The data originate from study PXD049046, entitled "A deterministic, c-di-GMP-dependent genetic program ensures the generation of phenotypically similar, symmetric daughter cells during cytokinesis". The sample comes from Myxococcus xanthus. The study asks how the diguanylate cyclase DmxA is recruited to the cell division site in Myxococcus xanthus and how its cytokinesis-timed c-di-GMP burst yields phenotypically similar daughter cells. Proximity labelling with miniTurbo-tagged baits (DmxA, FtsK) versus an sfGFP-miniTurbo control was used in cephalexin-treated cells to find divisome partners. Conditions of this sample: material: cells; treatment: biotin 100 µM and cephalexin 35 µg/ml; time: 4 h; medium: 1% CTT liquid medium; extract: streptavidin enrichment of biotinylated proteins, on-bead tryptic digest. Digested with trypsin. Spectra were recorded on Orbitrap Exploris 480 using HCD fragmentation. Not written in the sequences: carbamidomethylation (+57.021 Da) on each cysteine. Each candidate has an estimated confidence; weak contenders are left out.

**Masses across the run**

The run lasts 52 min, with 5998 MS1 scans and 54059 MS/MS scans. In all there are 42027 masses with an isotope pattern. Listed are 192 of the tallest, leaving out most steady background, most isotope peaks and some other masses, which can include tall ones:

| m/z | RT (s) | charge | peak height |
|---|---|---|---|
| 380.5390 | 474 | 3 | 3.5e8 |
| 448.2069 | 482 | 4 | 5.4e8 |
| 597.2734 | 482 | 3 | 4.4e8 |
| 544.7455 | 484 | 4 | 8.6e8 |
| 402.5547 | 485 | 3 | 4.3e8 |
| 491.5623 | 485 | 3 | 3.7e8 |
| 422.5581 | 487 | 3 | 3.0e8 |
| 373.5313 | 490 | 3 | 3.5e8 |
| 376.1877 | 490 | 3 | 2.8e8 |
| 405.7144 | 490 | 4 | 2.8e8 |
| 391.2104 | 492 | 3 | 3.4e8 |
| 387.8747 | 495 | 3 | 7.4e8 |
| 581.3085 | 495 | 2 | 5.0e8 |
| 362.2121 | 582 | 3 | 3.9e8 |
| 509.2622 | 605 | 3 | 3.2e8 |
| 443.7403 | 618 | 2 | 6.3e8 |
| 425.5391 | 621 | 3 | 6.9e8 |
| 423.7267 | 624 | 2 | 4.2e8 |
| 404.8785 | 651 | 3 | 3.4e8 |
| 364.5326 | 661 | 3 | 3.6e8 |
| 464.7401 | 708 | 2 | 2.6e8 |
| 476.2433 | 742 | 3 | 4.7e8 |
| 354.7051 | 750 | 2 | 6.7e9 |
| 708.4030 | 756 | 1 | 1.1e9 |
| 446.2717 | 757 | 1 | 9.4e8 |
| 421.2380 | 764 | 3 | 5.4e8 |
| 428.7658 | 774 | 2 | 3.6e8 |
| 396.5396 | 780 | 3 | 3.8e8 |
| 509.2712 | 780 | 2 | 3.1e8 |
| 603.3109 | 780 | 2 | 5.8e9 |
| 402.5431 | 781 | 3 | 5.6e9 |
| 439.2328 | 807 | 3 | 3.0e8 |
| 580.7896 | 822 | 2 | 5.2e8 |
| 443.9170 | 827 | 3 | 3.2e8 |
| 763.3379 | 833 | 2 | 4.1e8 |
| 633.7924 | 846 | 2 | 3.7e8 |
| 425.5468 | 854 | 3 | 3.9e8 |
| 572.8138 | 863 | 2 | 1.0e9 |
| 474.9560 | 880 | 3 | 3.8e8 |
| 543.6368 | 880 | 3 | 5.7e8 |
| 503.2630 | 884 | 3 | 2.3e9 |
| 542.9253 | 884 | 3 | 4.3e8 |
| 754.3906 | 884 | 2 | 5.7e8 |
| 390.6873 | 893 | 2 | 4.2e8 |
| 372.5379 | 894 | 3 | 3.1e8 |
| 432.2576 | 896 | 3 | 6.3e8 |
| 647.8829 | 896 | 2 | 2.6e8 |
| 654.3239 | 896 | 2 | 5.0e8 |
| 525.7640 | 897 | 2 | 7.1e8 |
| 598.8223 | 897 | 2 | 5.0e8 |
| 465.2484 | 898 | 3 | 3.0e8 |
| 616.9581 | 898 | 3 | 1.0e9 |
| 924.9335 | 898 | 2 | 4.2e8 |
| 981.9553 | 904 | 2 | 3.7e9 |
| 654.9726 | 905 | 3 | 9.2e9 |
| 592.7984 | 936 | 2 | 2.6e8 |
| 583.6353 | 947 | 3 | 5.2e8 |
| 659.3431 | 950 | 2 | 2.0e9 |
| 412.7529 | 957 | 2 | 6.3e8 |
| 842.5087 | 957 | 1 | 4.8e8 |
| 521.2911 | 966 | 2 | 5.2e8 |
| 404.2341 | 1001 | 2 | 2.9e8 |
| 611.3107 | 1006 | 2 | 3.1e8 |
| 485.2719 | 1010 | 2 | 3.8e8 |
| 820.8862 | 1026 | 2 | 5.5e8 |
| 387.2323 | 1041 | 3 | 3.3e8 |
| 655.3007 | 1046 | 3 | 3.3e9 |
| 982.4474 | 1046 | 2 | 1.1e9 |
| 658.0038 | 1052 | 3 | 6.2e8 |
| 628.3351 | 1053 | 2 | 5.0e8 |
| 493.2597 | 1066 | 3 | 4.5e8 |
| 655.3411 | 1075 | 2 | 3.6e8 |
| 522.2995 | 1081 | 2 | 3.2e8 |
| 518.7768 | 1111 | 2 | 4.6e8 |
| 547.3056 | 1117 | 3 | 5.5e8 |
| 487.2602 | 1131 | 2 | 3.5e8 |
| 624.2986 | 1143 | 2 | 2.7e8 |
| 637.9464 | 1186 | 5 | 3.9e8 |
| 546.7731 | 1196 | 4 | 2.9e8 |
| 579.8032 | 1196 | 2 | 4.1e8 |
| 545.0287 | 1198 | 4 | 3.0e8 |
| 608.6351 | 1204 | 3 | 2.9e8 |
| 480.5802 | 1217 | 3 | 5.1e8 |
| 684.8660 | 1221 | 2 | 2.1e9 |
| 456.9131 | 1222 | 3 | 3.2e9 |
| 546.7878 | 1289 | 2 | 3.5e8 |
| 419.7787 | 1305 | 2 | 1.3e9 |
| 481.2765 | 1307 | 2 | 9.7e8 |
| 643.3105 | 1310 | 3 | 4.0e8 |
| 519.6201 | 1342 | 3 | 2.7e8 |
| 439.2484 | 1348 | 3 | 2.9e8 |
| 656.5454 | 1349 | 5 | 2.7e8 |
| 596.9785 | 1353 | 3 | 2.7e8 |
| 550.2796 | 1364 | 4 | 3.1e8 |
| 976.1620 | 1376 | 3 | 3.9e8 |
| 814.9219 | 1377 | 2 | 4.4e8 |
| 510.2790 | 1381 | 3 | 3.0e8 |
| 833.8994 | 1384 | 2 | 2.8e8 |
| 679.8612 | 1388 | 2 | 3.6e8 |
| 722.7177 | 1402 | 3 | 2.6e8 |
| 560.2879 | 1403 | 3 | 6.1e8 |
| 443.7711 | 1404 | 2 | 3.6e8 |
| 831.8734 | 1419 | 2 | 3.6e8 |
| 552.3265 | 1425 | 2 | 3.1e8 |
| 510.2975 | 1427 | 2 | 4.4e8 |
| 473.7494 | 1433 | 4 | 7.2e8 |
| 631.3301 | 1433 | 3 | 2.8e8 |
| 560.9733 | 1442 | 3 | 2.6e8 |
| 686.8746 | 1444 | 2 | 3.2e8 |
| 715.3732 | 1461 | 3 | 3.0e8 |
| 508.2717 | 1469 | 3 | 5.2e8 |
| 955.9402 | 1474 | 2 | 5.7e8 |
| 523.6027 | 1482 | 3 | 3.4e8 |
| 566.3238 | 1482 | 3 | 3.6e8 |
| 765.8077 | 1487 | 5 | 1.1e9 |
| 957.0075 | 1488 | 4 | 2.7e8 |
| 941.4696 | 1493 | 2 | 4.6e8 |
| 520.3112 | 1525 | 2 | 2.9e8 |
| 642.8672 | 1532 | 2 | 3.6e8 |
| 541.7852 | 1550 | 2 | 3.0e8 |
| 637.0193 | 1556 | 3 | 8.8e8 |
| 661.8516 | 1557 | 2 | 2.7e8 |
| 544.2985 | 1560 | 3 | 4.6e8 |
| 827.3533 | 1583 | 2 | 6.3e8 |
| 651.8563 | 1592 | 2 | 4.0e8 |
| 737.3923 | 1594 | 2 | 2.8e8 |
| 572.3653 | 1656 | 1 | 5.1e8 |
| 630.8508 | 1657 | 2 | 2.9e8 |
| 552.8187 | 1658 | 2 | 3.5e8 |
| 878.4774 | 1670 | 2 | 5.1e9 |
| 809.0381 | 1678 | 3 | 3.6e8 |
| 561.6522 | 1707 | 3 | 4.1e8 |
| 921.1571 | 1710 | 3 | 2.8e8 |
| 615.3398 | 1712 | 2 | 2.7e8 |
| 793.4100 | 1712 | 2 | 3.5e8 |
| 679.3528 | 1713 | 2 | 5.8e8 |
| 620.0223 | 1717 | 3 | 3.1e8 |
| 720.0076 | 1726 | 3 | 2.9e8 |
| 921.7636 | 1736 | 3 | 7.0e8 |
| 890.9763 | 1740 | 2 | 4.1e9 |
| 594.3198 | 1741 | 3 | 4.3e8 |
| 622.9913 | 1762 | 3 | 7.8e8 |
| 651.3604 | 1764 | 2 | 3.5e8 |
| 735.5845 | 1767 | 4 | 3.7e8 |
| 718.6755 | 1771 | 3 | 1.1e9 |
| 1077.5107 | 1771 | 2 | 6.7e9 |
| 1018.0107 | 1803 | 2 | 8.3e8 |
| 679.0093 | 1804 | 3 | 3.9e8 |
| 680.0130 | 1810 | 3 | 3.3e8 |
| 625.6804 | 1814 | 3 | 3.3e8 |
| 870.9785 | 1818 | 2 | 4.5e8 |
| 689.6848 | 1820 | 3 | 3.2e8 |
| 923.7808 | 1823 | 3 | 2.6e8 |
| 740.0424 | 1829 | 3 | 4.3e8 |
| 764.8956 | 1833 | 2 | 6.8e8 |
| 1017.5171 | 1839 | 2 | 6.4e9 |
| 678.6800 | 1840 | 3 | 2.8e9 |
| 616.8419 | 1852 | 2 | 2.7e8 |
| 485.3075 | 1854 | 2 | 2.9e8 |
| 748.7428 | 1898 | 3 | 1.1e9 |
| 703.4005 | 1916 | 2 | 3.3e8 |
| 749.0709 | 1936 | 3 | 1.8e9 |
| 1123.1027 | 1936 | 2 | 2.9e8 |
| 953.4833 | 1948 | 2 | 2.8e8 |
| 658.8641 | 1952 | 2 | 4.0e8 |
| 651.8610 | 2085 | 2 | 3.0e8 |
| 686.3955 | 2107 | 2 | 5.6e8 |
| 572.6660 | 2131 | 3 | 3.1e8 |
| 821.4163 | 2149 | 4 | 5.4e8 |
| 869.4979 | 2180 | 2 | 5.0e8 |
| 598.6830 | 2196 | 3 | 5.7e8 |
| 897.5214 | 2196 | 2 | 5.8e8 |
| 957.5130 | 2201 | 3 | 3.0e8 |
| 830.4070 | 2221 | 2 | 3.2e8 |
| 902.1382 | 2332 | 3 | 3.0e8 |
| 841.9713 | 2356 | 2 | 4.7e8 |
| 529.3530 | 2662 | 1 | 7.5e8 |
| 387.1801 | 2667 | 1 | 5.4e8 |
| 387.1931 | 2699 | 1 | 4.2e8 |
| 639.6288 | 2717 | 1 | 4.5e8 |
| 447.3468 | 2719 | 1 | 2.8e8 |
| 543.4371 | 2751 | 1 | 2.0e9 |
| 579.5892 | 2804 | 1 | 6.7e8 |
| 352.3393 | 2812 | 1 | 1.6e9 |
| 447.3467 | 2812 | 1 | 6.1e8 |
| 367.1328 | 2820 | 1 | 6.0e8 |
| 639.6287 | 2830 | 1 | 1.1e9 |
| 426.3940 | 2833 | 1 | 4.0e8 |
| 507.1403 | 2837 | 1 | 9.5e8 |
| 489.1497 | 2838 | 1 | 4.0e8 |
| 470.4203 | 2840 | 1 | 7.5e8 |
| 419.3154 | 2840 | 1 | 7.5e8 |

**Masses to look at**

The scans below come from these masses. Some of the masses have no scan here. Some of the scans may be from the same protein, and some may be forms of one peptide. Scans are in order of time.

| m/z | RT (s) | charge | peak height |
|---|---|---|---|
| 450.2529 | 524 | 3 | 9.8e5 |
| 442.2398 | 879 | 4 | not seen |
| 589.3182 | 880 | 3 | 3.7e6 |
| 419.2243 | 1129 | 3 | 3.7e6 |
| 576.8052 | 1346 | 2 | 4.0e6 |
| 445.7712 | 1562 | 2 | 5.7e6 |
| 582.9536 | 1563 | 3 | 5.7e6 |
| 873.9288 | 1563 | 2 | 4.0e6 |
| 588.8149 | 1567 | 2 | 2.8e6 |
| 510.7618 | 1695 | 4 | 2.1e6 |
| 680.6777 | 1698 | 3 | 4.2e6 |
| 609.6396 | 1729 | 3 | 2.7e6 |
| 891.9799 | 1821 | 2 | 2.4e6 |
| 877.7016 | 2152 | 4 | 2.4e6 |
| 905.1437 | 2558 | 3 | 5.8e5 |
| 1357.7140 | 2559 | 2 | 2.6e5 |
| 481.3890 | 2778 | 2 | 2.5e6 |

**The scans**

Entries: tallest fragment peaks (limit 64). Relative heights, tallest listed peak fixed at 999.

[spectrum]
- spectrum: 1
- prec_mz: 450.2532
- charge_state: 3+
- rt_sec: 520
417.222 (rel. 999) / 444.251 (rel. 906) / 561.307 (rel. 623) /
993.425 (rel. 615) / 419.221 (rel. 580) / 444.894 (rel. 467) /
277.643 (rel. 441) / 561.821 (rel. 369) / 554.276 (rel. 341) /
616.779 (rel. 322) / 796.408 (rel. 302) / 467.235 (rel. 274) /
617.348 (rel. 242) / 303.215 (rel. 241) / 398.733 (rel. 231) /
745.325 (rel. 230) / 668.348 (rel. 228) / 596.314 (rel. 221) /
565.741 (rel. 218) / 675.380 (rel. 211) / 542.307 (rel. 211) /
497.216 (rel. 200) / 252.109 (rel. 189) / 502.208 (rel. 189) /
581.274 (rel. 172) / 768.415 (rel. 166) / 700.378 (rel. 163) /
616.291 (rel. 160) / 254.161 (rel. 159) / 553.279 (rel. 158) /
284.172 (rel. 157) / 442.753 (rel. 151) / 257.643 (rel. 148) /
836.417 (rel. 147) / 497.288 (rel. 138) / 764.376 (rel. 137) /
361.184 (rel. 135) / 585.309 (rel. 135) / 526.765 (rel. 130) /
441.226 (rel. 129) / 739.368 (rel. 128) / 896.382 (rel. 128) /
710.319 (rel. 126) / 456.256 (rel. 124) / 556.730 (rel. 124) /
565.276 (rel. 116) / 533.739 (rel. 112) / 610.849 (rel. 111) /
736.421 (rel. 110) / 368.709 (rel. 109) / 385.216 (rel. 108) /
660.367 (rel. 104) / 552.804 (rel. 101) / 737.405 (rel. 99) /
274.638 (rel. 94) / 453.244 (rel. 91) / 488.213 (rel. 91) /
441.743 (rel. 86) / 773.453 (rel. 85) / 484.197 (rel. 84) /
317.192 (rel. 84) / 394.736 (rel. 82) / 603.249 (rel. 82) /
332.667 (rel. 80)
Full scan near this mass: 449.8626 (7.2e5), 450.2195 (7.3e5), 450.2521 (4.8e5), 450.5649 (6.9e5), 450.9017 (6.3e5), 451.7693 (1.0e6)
Ion assignments:
- 317.192: y3
- 542.307: y5
- 736.421: y7
- 368.709: y7²⁺
- 497.288: y9²⁺
- 561.307: y10²⁺
- 610.849: y11²⁺
- 552.804: y10-NH3²⁺
- 596.314: b5-NH3
- 444.251: prec-H2O³⁺
Candidates: {"QVQTRPPPQAAR": 0.99}
Probably mixed in: VQKPGEEGYDAR, charge 3, m/z 450.22; its peaks: y3 361.184, y5 581.274, y6 710.319, y8 896.382, y9 993.425

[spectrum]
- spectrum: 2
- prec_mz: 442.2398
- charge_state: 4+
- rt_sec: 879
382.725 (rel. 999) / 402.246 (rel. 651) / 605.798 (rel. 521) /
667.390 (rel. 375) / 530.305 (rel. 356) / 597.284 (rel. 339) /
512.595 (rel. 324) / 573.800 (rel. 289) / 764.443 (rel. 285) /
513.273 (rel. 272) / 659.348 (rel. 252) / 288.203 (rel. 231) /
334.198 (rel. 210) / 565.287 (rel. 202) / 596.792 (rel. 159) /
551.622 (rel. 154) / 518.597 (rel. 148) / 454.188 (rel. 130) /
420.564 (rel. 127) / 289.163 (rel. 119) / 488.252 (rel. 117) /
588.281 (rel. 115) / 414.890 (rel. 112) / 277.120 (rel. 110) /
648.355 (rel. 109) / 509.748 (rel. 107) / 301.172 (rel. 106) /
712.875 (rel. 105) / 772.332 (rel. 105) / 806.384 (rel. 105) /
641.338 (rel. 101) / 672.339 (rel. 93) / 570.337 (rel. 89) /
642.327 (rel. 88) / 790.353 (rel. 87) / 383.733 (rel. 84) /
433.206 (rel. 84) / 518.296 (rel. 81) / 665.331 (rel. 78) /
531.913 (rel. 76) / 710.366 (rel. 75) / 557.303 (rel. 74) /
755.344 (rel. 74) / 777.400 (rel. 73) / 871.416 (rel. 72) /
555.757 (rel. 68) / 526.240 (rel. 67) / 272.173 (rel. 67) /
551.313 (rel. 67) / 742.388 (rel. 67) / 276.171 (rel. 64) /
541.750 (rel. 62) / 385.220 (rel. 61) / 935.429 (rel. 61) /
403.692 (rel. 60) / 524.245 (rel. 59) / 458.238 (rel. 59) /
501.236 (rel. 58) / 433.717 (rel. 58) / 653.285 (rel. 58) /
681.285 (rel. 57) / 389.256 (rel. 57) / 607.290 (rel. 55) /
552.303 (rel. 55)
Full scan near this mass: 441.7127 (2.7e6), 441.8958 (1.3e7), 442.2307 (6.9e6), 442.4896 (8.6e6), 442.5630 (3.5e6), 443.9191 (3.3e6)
Ion assignments:
- 272.173: y2
- 570.337: y5
- 667.390: y6
- 334.198: y6²⁺
- 764.443: y7
- 382.725: y7²⁺
- 301.172: y8³⁺
- 551.313: y10²⁺
- 648.355: y12²⁺
- 712.875: y13²⁺
- 777.400: y14²⁺
- 518.597: y14³⁺
- 551.622: y15³⁺
- 665.331: b6
Candidates: {"LVEEGHLSHPPAQVPR": 0.99}
Probably mixed in: IKFEM(+15.99)EQNLR, charge 3, m/z 441.89; its peaks: y2 288.203, b3 389.256, y3 402.246, b4 518.296, y4 530.305, y5 659.348, y6 806.384, y7 935.429

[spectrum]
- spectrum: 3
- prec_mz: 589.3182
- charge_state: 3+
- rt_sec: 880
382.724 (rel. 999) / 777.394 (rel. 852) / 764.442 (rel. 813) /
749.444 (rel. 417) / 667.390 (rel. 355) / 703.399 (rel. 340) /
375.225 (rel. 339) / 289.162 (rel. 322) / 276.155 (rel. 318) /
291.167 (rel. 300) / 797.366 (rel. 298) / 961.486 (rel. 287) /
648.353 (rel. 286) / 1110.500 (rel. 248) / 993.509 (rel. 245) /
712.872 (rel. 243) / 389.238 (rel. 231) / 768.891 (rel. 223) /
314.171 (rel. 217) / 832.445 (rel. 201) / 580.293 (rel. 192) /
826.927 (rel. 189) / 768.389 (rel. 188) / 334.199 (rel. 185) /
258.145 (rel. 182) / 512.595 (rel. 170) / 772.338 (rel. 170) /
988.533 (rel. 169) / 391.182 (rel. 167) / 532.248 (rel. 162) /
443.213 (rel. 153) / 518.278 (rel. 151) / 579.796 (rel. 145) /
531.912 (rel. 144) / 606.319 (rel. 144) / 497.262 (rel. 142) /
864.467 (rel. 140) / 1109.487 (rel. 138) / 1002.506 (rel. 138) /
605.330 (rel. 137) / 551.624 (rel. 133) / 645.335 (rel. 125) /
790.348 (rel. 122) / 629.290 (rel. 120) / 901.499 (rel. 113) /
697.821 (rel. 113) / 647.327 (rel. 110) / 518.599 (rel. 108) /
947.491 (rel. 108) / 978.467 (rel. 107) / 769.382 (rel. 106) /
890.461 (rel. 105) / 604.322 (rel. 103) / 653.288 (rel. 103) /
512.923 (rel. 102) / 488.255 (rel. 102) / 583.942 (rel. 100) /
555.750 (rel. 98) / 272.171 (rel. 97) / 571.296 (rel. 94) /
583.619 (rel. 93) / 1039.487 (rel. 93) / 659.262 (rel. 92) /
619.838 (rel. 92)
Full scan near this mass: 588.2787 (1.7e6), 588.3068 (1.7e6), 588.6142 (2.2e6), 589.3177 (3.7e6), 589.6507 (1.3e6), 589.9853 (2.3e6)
The same neutral mass as scan 2, at another charge and at about the same time. Shared peaks include scan 2's y6²⁺, y7, y7²⁺, y12²⁺, y13²⁺, y14²⁺, y14³⁺ and y15³⁺.
Ion assignments:
- 272.171: y2
- 667.390: y6
- 334.199: y6²⁺
- 764.442: y7
- 382.724: y7²⁺
- 901.499: y8
- 988.533: y9
- 619.838: y11²⁺
- 648.353: y12²⁺
- 712.872: y13²⁺
- 777.394: y14²⁺
- 518.599: y14³⁺
- 826.927: y15²⁺
- 551.624: y15³⁺
- 1002.506: b9
- 768.389: y14-H2O²⁺
- 768.891: y14-H2O²⁺ 13C
Candidates: {"LVEEGHLSHPPAQVPR": 0.99}

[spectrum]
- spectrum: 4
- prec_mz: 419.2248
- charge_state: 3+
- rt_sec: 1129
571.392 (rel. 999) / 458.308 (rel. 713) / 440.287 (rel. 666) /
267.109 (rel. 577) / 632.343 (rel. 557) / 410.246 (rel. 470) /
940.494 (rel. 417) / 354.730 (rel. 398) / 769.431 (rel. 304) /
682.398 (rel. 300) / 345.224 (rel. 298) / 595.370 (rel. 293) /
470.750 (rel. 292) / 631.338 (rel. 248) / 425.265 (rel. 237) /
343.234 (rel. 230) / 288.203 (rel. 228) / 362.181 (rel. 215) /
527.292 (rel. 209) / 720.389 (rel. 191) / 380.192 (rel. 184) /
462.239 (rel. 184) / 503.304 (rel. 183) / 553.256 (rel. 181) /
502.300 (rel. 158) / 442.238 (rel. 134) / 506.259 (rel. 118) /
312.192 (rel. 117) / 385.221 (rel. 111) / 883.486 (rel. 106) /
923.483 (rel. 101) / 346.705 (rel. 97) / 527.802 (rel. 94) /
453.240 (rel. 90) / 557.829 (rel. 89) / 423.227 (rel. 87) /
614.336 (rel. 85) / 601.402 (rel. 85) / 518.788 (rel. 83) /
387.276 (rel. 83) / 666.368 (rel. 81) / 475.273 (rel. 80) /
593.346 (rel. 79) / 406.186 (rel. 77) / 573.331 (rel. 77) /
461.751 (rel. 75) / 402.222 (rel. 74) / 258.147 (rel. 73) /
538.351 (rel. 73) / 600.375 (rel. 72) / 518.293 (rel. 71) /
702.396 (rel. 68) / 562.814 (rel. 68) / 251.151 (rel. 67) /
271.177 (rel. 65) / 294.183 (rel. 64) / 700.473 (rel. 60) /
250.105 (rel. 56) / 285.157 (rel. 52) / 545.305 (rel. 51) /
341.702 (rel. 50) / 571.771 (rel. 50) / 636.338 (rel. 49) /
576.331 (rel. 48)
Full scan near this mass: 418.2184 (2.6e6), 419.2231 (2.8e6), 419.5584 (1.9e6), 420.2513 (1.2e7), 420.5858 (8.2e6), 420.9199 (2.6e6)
Ion assignments:
- 288.203: y2
- 425.265: y3
- 538.351: y4
- 595.370: y5
- 682.398: y6
- 341.702: y6²⁺
- 769.431: y7
- 385.221: y7²⁺
- 883.486: y8
- 442.238: y8²⁺
- 940.494: y9
- 470.750: y9²⁺
- 527.292: y10²⁺
- 562.814: y11²⁺
- 271.177: y2-NH3
- 923.483: y9-NH3
- 461.751: y9-H2O²⁺
- 462.239: y9-NH3²⁺
- 518.293: y10-H2O²⁺
- 518.788: y10-NH3²⁺
- 258.147: SGL internal
- 285.157: LGN internal
Candidates: {"MALGNSSGLHLR": 0.99}

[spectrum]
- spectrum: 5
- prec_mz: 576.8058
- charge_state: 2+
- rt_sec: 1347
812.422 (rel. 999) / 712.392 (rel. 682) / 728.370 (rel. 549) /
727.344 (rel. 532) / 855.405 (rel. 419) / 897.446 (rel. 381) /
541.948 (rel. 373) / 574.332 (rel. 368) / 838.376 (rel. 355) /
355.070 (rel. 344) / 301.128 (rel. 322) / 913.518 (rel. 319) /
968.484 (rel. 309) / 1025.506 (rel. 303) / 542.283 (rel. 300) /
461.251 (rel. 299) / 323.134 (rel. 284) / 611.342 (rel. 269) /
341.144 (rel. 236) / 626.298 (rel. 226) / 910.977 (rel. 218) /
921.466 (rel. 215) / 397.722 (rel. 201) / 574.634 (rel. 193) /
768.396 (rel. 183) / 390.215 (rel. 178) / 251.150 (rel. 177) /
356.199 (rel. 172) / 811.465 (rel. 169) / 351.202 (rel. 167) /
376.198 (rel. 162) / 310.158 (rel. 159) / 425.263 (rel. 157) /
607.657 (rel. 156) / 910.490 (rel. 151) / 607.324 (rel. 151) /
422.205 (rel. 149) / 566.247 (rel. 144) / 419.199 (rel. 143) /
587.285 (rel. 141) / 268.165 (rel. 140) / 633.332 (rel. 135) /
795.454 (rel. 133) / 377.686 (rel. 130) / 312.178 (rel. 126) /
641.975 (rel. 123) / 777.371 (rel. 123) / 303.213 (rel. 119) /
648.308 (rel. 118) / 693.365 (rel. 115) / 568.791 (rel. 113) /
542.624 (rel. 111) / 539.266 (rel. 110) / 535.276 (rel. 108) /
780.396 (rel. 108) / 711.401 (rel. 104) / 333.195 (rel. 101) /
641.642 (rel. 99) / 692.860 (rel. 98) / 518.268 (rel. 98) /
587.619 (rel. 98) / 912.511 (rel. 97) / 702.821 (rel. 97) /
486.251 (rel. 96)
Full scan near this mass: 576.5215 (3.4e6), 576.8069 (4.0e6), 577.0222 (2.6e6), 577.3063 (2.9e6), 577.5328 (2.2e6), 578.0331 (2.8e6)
Ion assignments:
- 351.202: y3
- 539.266: y5
- 626.298: y6
- 727.344: y7
- 855.405: y8
- 968.484: y9
- 333.195: y3-H2O
- 838.376: y8-NH3
- 419.199: y8-H2O²⁺
Candidates: {"ALIQTSGMFGK": 0.99}

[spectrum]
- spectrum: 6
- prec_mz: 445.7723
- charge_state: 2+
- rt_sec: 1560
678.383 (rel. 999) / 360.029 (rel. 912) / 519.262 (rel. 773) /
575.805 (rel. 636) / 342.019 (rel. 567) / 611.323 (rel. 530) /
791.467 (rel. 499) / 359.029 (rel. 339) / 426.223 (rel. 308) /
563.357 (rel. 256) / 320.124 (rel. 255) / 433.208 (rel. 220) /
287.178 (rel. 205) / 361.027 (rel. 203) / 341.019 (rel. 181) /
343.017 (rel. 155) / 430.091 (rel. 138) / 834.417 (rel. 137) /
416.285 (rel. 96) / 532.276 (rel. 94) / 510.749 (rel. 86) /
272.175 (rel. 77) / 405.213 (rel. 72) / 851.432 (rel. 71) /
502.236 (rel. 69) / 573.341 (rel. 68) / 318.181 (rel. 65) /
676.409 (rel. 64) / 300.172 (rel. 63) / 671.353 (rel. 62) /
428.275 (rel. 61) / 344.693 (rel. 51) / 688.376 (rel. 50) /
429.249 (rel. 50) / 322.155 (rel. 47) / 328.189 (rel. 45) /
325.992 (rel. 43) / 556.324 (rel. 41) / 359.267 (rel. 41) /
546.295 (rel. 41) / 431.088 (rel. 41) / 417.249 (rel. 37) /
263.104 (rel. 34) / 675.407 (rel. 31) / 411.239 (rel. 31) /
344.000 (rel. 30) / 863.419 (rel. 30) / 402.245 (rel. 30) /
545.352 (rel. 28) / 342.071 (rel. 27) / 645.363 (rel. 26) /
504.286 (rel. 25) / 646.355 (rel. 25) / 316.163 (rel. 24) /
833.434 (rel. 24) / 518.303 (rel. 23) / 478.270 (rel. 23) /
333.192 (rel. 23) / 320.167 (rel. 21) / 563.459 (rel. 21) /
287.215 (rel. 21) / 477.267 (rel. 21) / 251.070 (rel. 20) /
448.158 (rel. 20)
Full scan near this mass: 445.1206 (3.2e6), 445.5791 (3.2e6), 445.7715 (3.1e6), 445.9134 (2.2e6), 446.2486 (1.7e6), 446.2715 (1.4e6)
Ion assignments:
- 359.267: y3
- 416.285: y4
- 563.357: y5
- 678.383: y6
- 791.467: y7
- 328.189: b3
- 532.276: b5
- 645.363: b6
- 504.286: a5
- 318.181: FGL internal
- 320.124: DFG internal
- 417.249: FGLV internal
- 433.208: LDFG internal
Candidates: {"VLDFGLVK": 0.99}

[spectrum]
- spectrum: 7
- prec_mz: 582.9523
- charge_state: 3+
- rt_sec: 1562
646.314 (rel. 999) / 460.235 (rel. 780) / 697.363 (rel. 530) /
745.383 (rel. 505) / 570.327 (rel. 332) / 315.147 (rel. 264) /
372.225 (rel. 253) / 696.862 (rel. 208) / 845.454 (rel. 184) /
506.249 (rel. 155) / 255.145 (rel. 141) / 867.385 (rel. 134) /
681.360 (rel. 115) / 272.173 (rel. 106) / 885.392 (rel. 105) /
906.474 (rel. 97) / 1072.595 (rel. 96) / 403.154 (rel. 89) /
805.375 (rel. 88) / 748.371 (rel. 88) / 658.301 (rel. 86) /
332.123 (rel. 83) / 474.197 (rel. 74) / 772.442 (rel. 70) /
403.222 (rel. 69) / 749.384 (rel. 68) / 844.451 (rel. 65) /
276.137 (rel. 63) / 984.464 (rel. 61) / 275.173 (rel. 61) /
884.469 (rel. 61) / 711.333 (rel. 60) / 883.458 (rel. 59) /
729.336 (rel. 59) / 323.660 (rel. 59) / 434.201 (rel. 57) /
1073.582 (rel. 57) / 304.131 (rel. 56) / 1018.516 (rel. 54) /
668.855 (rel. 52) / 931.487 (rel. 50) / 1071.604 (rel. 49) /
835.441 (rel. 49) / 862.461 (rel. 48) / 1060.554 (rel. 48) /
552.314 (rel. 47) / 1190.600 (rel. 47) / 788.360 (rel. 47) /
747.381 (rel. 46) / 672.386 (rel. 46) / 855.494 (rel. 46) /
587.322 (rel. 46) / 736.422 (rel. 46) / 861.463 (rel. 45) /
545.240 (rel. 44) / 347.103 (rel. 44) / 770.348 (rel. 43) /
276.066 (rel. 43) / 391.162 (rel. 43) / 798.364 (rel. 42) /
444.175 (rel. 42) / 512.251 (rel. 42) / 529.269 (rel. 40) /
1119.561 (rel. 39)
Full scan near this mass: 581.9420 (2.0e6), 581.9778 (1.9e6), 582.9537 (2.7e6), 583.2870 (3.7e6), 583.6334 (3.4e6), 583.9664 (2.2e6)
Ion assignments:
- 272.173: y2
- 460.235: y4
- 646.314: y5
- 323.660: y5²⁺
- 745.383: y6
- 844.451: y7
- 931.487: y8
- 1018.516: y9
- 658.301: b6
- 729.336: b7
- 255.145: y2-NH3
- 315.147: y5-NH3²⁺
- 711.333: b7-H2O
- 798.364: b8-H2O
- 885.392: b9-H2O
- 984.464: b10-H2O
- 444.175: AQDE internal
Candidates: {"TIAQDEASSVVWGMPR": 0.99}
Probably mixed in: AITEFNEVFQPTPGAK, charge 3, m/z 583.63; its peaks: y3 275.173, y4 372.225, y6 570.327, b7 805.375, y8 845.454

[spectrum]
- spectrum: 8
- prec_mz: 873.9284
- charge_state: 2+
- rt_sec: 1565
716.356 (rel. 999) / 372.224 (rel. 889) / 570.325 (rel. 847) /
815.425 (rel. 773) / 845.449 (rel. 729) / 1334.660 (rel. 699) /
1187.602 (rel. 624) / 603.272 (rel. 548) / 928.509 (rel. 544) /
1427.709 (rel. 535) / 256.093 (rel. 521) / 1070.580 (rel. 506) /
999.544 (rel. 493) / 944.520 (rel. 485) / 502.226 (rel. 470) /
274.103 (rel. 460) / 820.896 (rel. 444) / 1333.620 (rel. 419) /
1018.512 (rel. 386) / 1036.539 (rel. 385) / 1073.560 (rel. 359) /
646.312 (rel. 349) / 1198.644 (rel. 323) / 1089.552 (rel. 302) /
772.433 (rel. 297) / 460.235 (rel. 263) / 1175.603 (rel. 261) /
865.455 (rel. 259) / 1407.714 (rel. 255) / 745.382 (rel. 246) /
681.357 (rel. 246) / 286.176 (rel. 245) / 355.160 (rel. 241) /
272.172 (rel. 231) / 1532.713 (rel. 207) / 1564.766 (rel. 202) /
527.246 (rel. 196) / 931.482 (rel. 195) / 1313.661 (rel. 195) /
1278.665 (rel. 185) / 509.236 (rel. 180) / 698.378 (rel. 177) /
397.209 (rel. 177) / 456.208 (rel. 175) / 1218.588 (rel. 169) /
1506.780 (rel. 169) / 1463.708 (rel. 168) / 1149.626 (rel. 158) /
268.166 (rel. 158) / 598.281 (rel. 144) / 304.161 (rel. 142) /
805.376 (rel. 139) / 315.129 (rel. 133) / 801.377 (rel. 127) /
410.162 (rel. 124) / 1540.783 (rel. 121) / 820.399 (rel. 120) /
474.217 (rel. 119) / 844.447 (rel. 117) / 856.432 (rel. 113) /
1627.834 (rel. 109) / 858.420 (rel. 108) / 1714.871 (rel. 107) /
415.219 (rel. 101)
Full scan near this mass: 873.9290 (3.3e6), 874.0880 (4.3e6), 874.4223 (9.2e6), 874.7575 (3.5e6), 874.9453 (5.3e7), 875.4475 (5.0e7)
The same neutral mass as scan 7, in a different charge state and at about the same time. The peaks in common include that scan's y2, y4, y5, y6, y7, y8 and y9.
Ion assignments:
- 272.172: y2
- 460.235: y4
- 646.312: y5
- 745.382: y6
- 844.447: y7
- 931.482: y8
- 1018.512: y9
- 1089.552: y10
- 1218.588: y11
- 1333.620: y12
- 1532.713: y14
- 286.176: b3
- 268.166: b3-H2O
- 397.209: b4-NH3
Candidates: {"TIAQDEASSVVWGMPR": 0.99}

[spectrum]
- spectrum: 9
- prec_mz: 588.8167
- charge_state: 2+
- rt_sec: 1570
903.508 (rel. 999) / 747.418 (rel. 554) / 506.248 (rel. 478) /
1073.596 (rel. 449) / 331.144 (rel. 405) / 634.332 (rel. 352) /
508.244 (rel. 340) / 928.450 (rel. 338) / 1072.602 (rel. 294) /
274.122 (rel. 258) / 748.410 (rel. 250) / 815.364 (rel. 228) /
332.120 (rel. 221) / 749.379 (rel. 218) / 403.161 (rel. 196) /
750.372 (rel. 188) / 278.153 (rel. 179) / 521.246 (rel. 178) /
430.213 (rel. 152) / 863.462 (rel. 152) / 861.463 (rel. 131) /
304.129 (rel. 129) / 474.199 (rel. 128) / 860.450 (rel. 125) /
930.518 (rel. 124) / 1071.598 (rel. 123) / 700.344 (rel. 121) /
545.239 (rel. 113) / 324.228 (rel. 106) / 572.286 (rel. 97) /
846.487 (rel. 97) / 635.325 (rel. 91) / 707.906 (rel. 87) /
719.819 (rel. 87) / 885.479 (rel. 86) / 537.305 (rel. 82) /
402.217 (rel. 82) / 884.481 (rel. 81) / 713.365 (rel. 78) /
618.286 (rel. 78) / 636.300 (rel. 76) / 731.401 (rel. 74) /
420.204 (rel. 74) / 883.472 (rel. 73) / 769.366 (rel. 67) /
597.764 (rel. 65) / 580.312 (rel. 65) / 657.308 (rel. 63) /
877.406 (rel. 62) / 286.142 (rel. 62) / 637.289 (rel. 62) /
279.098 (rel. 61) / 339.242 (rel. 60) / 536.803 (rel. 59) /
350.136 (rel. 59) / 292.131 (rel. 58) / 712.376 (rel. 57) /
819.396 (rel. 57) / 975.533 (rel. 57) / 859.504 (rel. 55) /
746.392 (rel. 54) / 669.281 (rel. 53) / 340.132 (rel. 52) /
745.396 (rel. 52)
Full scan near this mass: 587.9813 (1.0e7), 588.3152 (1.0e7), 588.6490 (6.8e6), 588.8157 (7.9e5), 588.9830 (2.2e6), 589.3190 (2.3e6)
Ion assignments:
- 420.204: y4
- 521.246: y5
- 634.332: y6
- 747.418: y7
- 846.487: y8
- 903.508: y9
- 274.122: b2
- 331.144: b3
- 430.213: b4
- 402.217: a4
Candidates: {"CIGVILTGMGR": 0.99}
Probably mixed in: EGYAAAKPIILEPMMK, charge 3, m/z 587.98; its peaks: y2 278.153, b3 350.136, y4 506.248, y7 861.463, y9 1071.598

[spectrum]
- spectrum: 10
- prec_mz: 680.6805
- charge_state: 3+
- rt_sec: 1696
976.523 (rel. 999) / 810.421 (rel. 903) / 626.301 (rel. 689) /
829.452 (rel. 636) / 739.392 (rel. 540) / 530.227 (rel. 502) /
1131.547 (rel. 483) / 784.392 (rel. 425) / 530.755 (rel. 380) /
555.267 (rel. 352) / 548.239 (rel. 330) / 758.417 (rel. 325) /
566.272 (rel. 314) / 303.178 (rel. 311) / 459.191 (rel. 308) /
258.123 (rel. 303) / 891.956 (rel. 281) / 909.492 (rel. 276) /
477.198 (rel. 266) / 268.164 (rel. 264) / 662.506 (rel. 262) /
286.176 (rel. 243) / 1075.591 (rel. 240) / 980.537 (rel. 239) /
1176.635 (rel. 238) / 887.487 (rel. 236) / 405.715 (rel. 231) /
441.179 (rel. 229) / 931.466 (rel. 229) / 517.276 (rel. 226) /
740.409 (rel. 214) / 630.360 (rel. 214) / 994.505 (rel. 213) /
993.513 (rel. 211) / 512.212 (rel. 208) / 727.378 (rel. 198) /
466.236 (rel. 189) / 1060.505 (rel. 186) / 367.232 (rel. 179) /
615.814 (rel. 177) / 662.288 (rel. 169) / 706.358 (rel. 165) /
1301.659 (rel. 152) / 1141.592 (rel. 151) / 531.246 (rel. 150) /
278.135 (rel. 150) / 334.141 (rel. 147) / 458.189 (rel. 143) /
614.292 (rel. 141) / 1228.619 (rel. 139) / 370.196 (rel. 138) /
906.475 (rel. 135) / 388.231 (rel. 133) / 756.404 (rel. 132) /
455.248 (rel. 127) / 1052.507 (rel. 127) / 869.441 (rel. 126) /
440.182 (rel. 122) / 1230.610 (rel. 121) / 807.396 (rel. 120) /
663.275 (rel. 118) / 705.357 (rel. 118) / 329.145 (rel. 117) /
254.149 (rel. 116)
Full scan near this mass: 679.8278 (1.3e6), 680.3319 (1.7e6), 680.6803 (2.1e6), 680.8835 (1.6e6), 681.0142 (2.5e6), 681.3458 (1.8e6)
Ion assignments:
- 303.178: y3
- 555.267: y5
- 278.135: y5²⁺
- 626.301: y6
- 739.392: y7
- 370.196: y7²⁺
- 810.421: y8
- 405.715: y8²⁺
- 909.492: y9
- 455.248: y9²⁺
- 980.537: y10
- 614.292: b6
- 727.378: b7
- 784.392: b8
- 931.466: b9
- 466.236: b9²⁺
- 1060.505: b10
- 530.755: b10²⁺
- 1131.547: b11
- 566.272: b11²⁺
- 1230.610: b12
- 615.814: b12²⁺
- 1301.659: b13
- 869.441: b17²⁺
- 705.357: y14-NH3²⁺
- 756.404: a8
- 334.141: GFE internal
Candidates: {"GRGDEVLGFEAVALAHDGAR": 0.99}

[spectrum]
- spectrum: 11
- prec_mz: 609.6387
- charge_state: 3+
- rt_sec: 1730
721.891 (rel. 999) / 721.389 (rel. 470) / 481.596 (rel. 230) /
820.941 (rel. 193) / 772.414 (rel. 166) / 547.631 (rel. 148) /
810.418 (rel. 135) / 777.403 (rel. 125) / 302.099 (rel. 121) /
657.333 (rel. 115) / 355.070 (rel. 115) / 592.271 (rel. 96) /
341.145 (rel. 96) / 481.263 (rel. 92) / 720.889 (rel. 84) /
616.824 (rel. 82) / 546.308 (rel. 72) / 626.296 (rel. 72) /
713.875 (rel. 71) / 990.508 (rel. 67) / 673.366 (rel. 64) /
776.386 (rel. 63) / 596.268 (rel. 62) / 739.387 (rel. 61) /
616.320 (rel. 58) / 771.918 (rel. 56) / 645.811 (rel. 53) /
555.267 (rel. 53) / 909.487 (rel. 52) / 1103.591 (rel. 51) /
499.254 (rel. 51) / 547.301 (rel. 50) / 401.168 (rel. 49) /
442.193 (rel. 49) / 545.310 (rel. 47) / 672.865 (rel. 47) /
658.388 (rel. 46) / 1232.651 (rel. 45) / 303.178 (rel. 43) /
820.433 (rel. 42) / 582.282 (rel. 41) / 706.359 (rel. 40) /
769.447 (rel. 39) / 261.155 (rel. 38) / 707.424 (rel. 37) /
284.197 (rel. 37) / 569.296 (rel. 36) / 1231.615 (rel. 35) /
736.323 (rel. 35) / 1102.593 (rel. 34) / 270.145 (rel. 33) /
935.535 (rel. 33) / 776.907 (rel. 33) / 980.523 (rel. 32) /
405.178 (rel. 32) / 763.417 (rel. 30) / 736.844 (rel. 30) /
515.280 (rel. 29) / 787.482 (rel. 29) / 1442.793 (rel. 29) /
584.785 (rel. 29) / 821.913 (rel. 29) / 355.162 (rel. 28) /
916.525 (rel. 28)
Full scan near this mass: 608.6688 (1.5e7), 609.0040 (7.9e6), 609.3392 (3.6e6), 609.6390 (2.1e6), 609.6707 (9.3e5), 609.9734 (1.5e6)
Relative to scan 10, the neutral mass is about 213.13 Da lighter. The peaks in common include that scan's y3, y5, y6, y7, y8, y9 and y10. Moved by the same mass: that scan's b6 to 401.168 (b4 here).
Ion assignments:
- 303.178: y3
- 555.267: y5
- 626.296: y6
- 739.387: y7
- 810.418: y8
- 909.487: y9
- 980.523: y10
- 657.333: y13²⁺
- 713.875: y14²⁺
- 763.417: y15²⁺
- 302.099: b3
- 401.168: b4
Candidates: {"GDEVLGFEAVALAHDGAR": 0.99}

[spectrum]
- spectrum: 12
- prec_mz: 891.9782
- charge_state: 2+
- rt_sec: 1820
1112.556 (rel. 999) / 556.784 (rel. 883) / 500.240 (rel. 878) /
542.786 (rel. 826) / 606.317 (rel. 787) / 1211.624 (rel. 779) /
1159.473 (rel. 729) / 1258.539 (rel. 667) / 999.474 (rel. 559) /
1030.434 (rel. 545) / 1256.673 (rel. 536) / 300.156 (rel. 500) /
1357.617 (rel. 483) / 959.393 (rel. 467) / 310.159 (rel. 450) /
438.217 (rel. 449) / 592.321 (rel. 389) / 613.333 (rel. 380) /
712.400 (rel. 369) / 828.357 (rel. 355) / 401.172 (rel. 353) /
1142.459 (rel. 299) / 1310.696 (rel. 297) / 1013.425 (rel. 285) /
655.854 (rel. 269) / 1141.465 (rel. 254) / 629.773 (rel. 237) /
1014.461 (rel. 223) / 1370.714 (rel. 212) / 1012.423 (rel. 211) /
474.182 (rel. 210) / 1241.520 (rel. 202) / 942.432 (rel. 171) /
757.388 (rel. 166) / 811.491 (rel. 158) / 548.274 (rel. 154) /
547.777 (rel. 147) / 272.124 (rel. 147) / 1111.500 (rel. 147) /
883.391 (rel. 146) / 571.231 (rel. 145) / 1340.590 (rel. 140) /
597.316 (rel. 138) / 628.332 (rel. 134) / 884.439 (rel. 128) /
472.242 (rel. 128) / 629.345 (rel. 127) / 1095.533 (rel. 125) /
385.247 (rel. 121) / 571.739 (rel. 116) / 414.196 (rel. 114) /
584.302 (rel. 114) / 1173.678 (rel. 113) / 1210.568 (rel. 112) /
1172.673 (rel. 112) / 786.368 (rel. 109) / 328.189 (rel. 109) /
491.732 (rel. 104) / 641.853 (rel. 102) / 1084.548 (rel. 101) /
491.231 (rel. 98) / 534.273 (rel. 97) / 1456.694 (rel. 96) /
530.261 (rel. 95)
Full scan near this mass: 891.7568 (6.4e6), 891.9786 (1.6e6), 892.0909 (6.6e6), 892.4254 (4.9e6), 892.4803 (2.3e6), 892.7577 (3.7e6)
Ion assignments:
- 1256.673: y11
- 1370.714: y12
- 300.156: b3
- 1095.533: b10
- 606.317: b6-H2O
Candidates: {"IADINPNDIESIEVLK": 0.90}

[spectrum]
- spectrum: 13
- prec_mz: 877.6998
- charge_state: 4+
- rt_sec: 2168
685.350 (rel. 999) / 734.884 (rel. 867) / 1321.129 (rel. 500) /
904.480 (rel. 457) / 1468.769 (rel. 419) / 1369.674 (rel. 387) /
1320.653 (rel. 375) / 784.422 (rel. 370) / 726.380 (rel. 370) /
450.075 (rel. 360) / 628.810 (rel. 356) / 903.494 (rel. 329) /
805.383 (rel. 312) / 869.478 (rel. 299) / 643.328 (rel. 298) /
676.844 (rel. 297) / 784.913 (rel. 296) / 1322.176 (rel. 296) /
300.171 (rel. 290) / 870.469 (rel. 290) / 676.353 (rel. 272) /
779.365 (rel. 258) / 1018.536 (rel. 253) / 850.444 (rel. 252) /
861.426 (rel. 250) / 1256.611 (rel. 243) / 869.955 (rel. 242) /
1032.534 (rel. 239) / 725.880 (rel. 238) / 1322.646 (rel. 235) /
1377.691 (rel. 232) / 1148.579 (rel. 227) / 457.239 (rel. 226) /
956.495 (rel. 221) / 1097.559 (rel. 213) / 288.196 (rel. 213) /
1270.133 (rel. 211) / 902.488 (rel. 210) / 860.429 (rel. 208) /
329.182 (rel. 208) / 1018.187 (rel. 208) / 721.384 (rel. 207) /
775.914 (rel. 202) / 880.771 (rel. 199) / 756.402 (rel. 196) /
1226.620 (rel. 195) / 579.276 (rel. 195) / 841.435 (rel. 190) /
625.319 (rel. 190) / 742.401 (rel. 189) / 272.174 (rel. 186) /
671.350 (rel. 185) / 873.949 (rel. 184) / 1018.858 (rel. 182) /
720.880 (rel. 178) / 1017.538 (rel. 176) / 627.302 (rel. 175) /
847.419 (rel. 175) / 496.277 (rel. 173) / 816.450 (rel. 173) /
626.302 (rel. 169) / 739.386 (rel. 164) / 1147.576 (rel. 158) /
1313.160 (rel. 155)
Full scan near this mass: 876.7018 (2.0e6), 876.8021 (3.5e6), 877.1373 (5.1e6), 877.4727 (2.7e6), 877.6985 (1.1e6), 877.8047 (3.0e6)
Ion assignments: none made
Candidates: no reliable match

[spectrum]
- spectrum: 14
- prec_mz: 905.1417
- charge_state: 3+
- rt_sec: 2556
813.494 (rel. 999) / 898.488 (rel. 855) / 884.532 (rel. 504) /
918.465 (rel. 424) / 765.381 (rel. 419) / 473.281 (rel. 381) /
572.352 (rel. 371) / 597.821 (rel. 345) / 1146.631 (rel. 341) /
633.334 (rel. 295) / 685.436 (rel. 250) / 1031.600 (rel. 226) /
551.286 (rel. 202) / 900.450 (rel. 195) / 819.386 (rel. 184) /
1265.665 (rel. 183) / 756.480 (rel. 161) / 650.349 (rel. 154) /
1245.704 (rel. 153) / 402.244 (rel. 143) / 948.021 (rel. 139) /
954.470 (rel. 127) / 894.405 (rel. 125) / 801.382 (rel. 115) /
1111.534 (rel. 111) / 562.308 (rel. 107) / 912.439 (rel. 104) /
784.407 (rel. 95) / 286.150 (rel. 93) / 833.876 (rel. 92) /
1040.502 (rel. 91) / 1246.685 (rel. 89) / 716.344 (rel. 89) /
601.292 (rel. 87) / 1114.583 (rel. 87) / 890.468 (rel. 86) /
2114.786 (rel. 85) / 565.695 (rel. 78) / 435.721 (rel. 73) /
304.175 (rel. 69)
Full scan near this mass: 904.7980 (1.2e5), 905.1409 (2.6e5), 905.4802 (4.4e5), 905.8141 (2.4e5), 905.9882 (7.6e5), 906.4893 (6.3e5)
Ion assignments:
- 402.244: y3
- 473.281: y4
- 572.352: y5
- 685.436: y6
- 756.480: y7
- 813.494: y8
- 884.532: y9
- 1031.600: y10
- 1146.631: y11
- 1245.704: y12
- 898.488: y18²⁺
- 948.021: y19²⁺
- 819.386: b8
- 918.465: b9
- 1114.583: b11
- 286.150: y2-NH3
- 801.382: b8-H2O
- 900.450: b9-H2O
- 890.468: a9
- 551.286: PVGPAE internal
Candidates: {"GLFDGESLVPVGPAEVDFAGALVAVQR": 0.99}

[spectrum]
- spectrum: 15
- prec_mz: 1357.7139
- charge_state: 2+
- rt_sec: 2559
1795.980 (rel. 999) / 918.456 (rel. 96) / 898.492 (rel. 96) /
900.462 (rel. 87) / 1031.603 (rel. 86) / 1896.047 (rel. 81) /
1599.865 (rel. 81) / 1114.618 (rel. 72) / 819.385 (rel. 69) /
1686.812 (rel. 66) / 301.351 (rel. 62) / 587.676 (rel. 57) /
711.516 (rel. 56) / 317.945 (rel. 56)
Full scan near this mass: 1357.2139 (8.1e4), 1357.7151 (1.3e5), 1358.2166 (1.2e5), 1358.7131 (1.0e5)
Ion assignments:
- 1031.603: y10
- 1599.865: y16
- 1795.980: y18
- 898.492: y18²⁺
- 819.385: b8
- 918.456: b9
- 900.462: b9-H2O
Candidates: {"GLFDGESLVPVGPAEVDFAGALVAVQR picked at isotope +1": 0.60, "other": 0.40}

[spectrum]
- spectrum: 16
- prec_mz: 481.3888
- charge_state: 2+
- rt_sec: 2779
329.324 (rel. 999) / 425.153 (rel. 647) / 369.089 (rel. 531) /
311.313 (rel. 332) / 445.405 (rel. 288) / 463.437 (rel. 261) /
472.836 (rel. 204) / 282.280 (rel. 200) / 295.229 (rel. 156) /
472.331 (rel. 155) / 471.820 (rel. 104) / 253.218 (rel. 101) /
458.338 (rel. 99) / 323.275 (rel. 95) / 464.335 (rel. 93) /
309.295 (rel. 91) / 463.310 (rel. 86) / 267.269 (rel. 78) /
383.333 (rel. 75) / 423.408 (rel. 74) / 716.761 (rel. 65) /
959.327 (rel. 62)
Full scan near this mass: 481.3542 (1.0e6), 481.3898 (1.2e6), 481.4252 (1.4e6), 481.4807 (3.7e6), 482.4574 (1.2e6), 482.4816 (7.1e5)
Ion assignments: none made
Candidates: none found

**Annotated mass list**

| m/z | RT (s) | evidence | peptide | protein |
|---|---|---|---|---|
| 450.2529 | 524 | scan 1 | QVQTRPPPQAAR | frzG |
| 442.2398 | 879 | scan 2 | LVEEGHLSHPPAQVPR | Lipoprotein (Q1CZ17) |
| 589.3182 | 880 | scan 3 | LVEEGHLSHPPAQVPR | Lipoprotein (Q1CZ17) |
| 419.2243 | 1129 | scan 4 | MALGNSSGLHLR | Lipoprotein (Q1CZ17) |
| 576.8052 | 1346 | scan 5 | ALIQTSGMFGK | Lipoprotein (Q1CZ17) |
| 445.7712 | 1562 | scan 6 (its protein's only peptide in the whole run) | VLDFGLVK | non-specific serine/threonine protein kinase (Q1D8X6) (rests on one peptide) |
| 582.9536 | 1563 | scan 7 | TIAQDEASSVVWGMPR | frzG |
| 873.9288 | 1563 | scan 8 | TIAQDEASSVVWGMPR | frzG |
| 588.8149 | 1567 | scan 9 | CIGVILTGMGR | frzG |
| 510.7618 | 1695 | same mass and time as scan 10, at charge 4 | GRGDEVLGFEAVALAHDGAR | Lipoprotein (Q1CZ17) |
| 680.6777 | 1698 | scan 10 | GRGDEVLGFEAVALAHDGAR | Lipoprotein (Q1CZ17) |
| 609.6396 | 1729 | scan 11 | GDEVLGFEAVALAHDGAR | Lipoprotein (Q1CZ17) |
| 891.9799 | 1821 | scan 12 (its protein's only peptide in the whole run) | IADINPNDIESIEVLK | TonB-dependent receptor (Q1D365) (rests on one peptide) |
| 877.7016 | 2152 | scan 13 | unknown | - |
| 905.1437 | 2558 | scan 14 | GLFDGESLVPVGPAEVDFAGALVAVQR | frzG |
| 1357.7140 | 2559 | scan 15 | GLFDGESLVPVGPAEVDFAGALVAVQR picked at isotope +1 (uncertain) | frzG, if the peptide is right |
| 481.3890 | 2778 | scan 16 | unknown | - |

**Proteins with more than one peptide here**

- Scans 1, 7, 8, 9 and 14: 4 peptides of Protein-glutamate methylesterase FrzG (frzG, P31758). These scans cover residues 19-45, 129-140, 265-275 and 291-306 of its 334 residues. Scan 15 may belong here too.
- Scans 2, 3, 4, 5, 10 and 11: 5 peptides of Lipoprotein (MXAN_6225, Q1CZ17). These scans cover residues 200-219, 226-241, 269-280 and 303-313 of its 370 residues.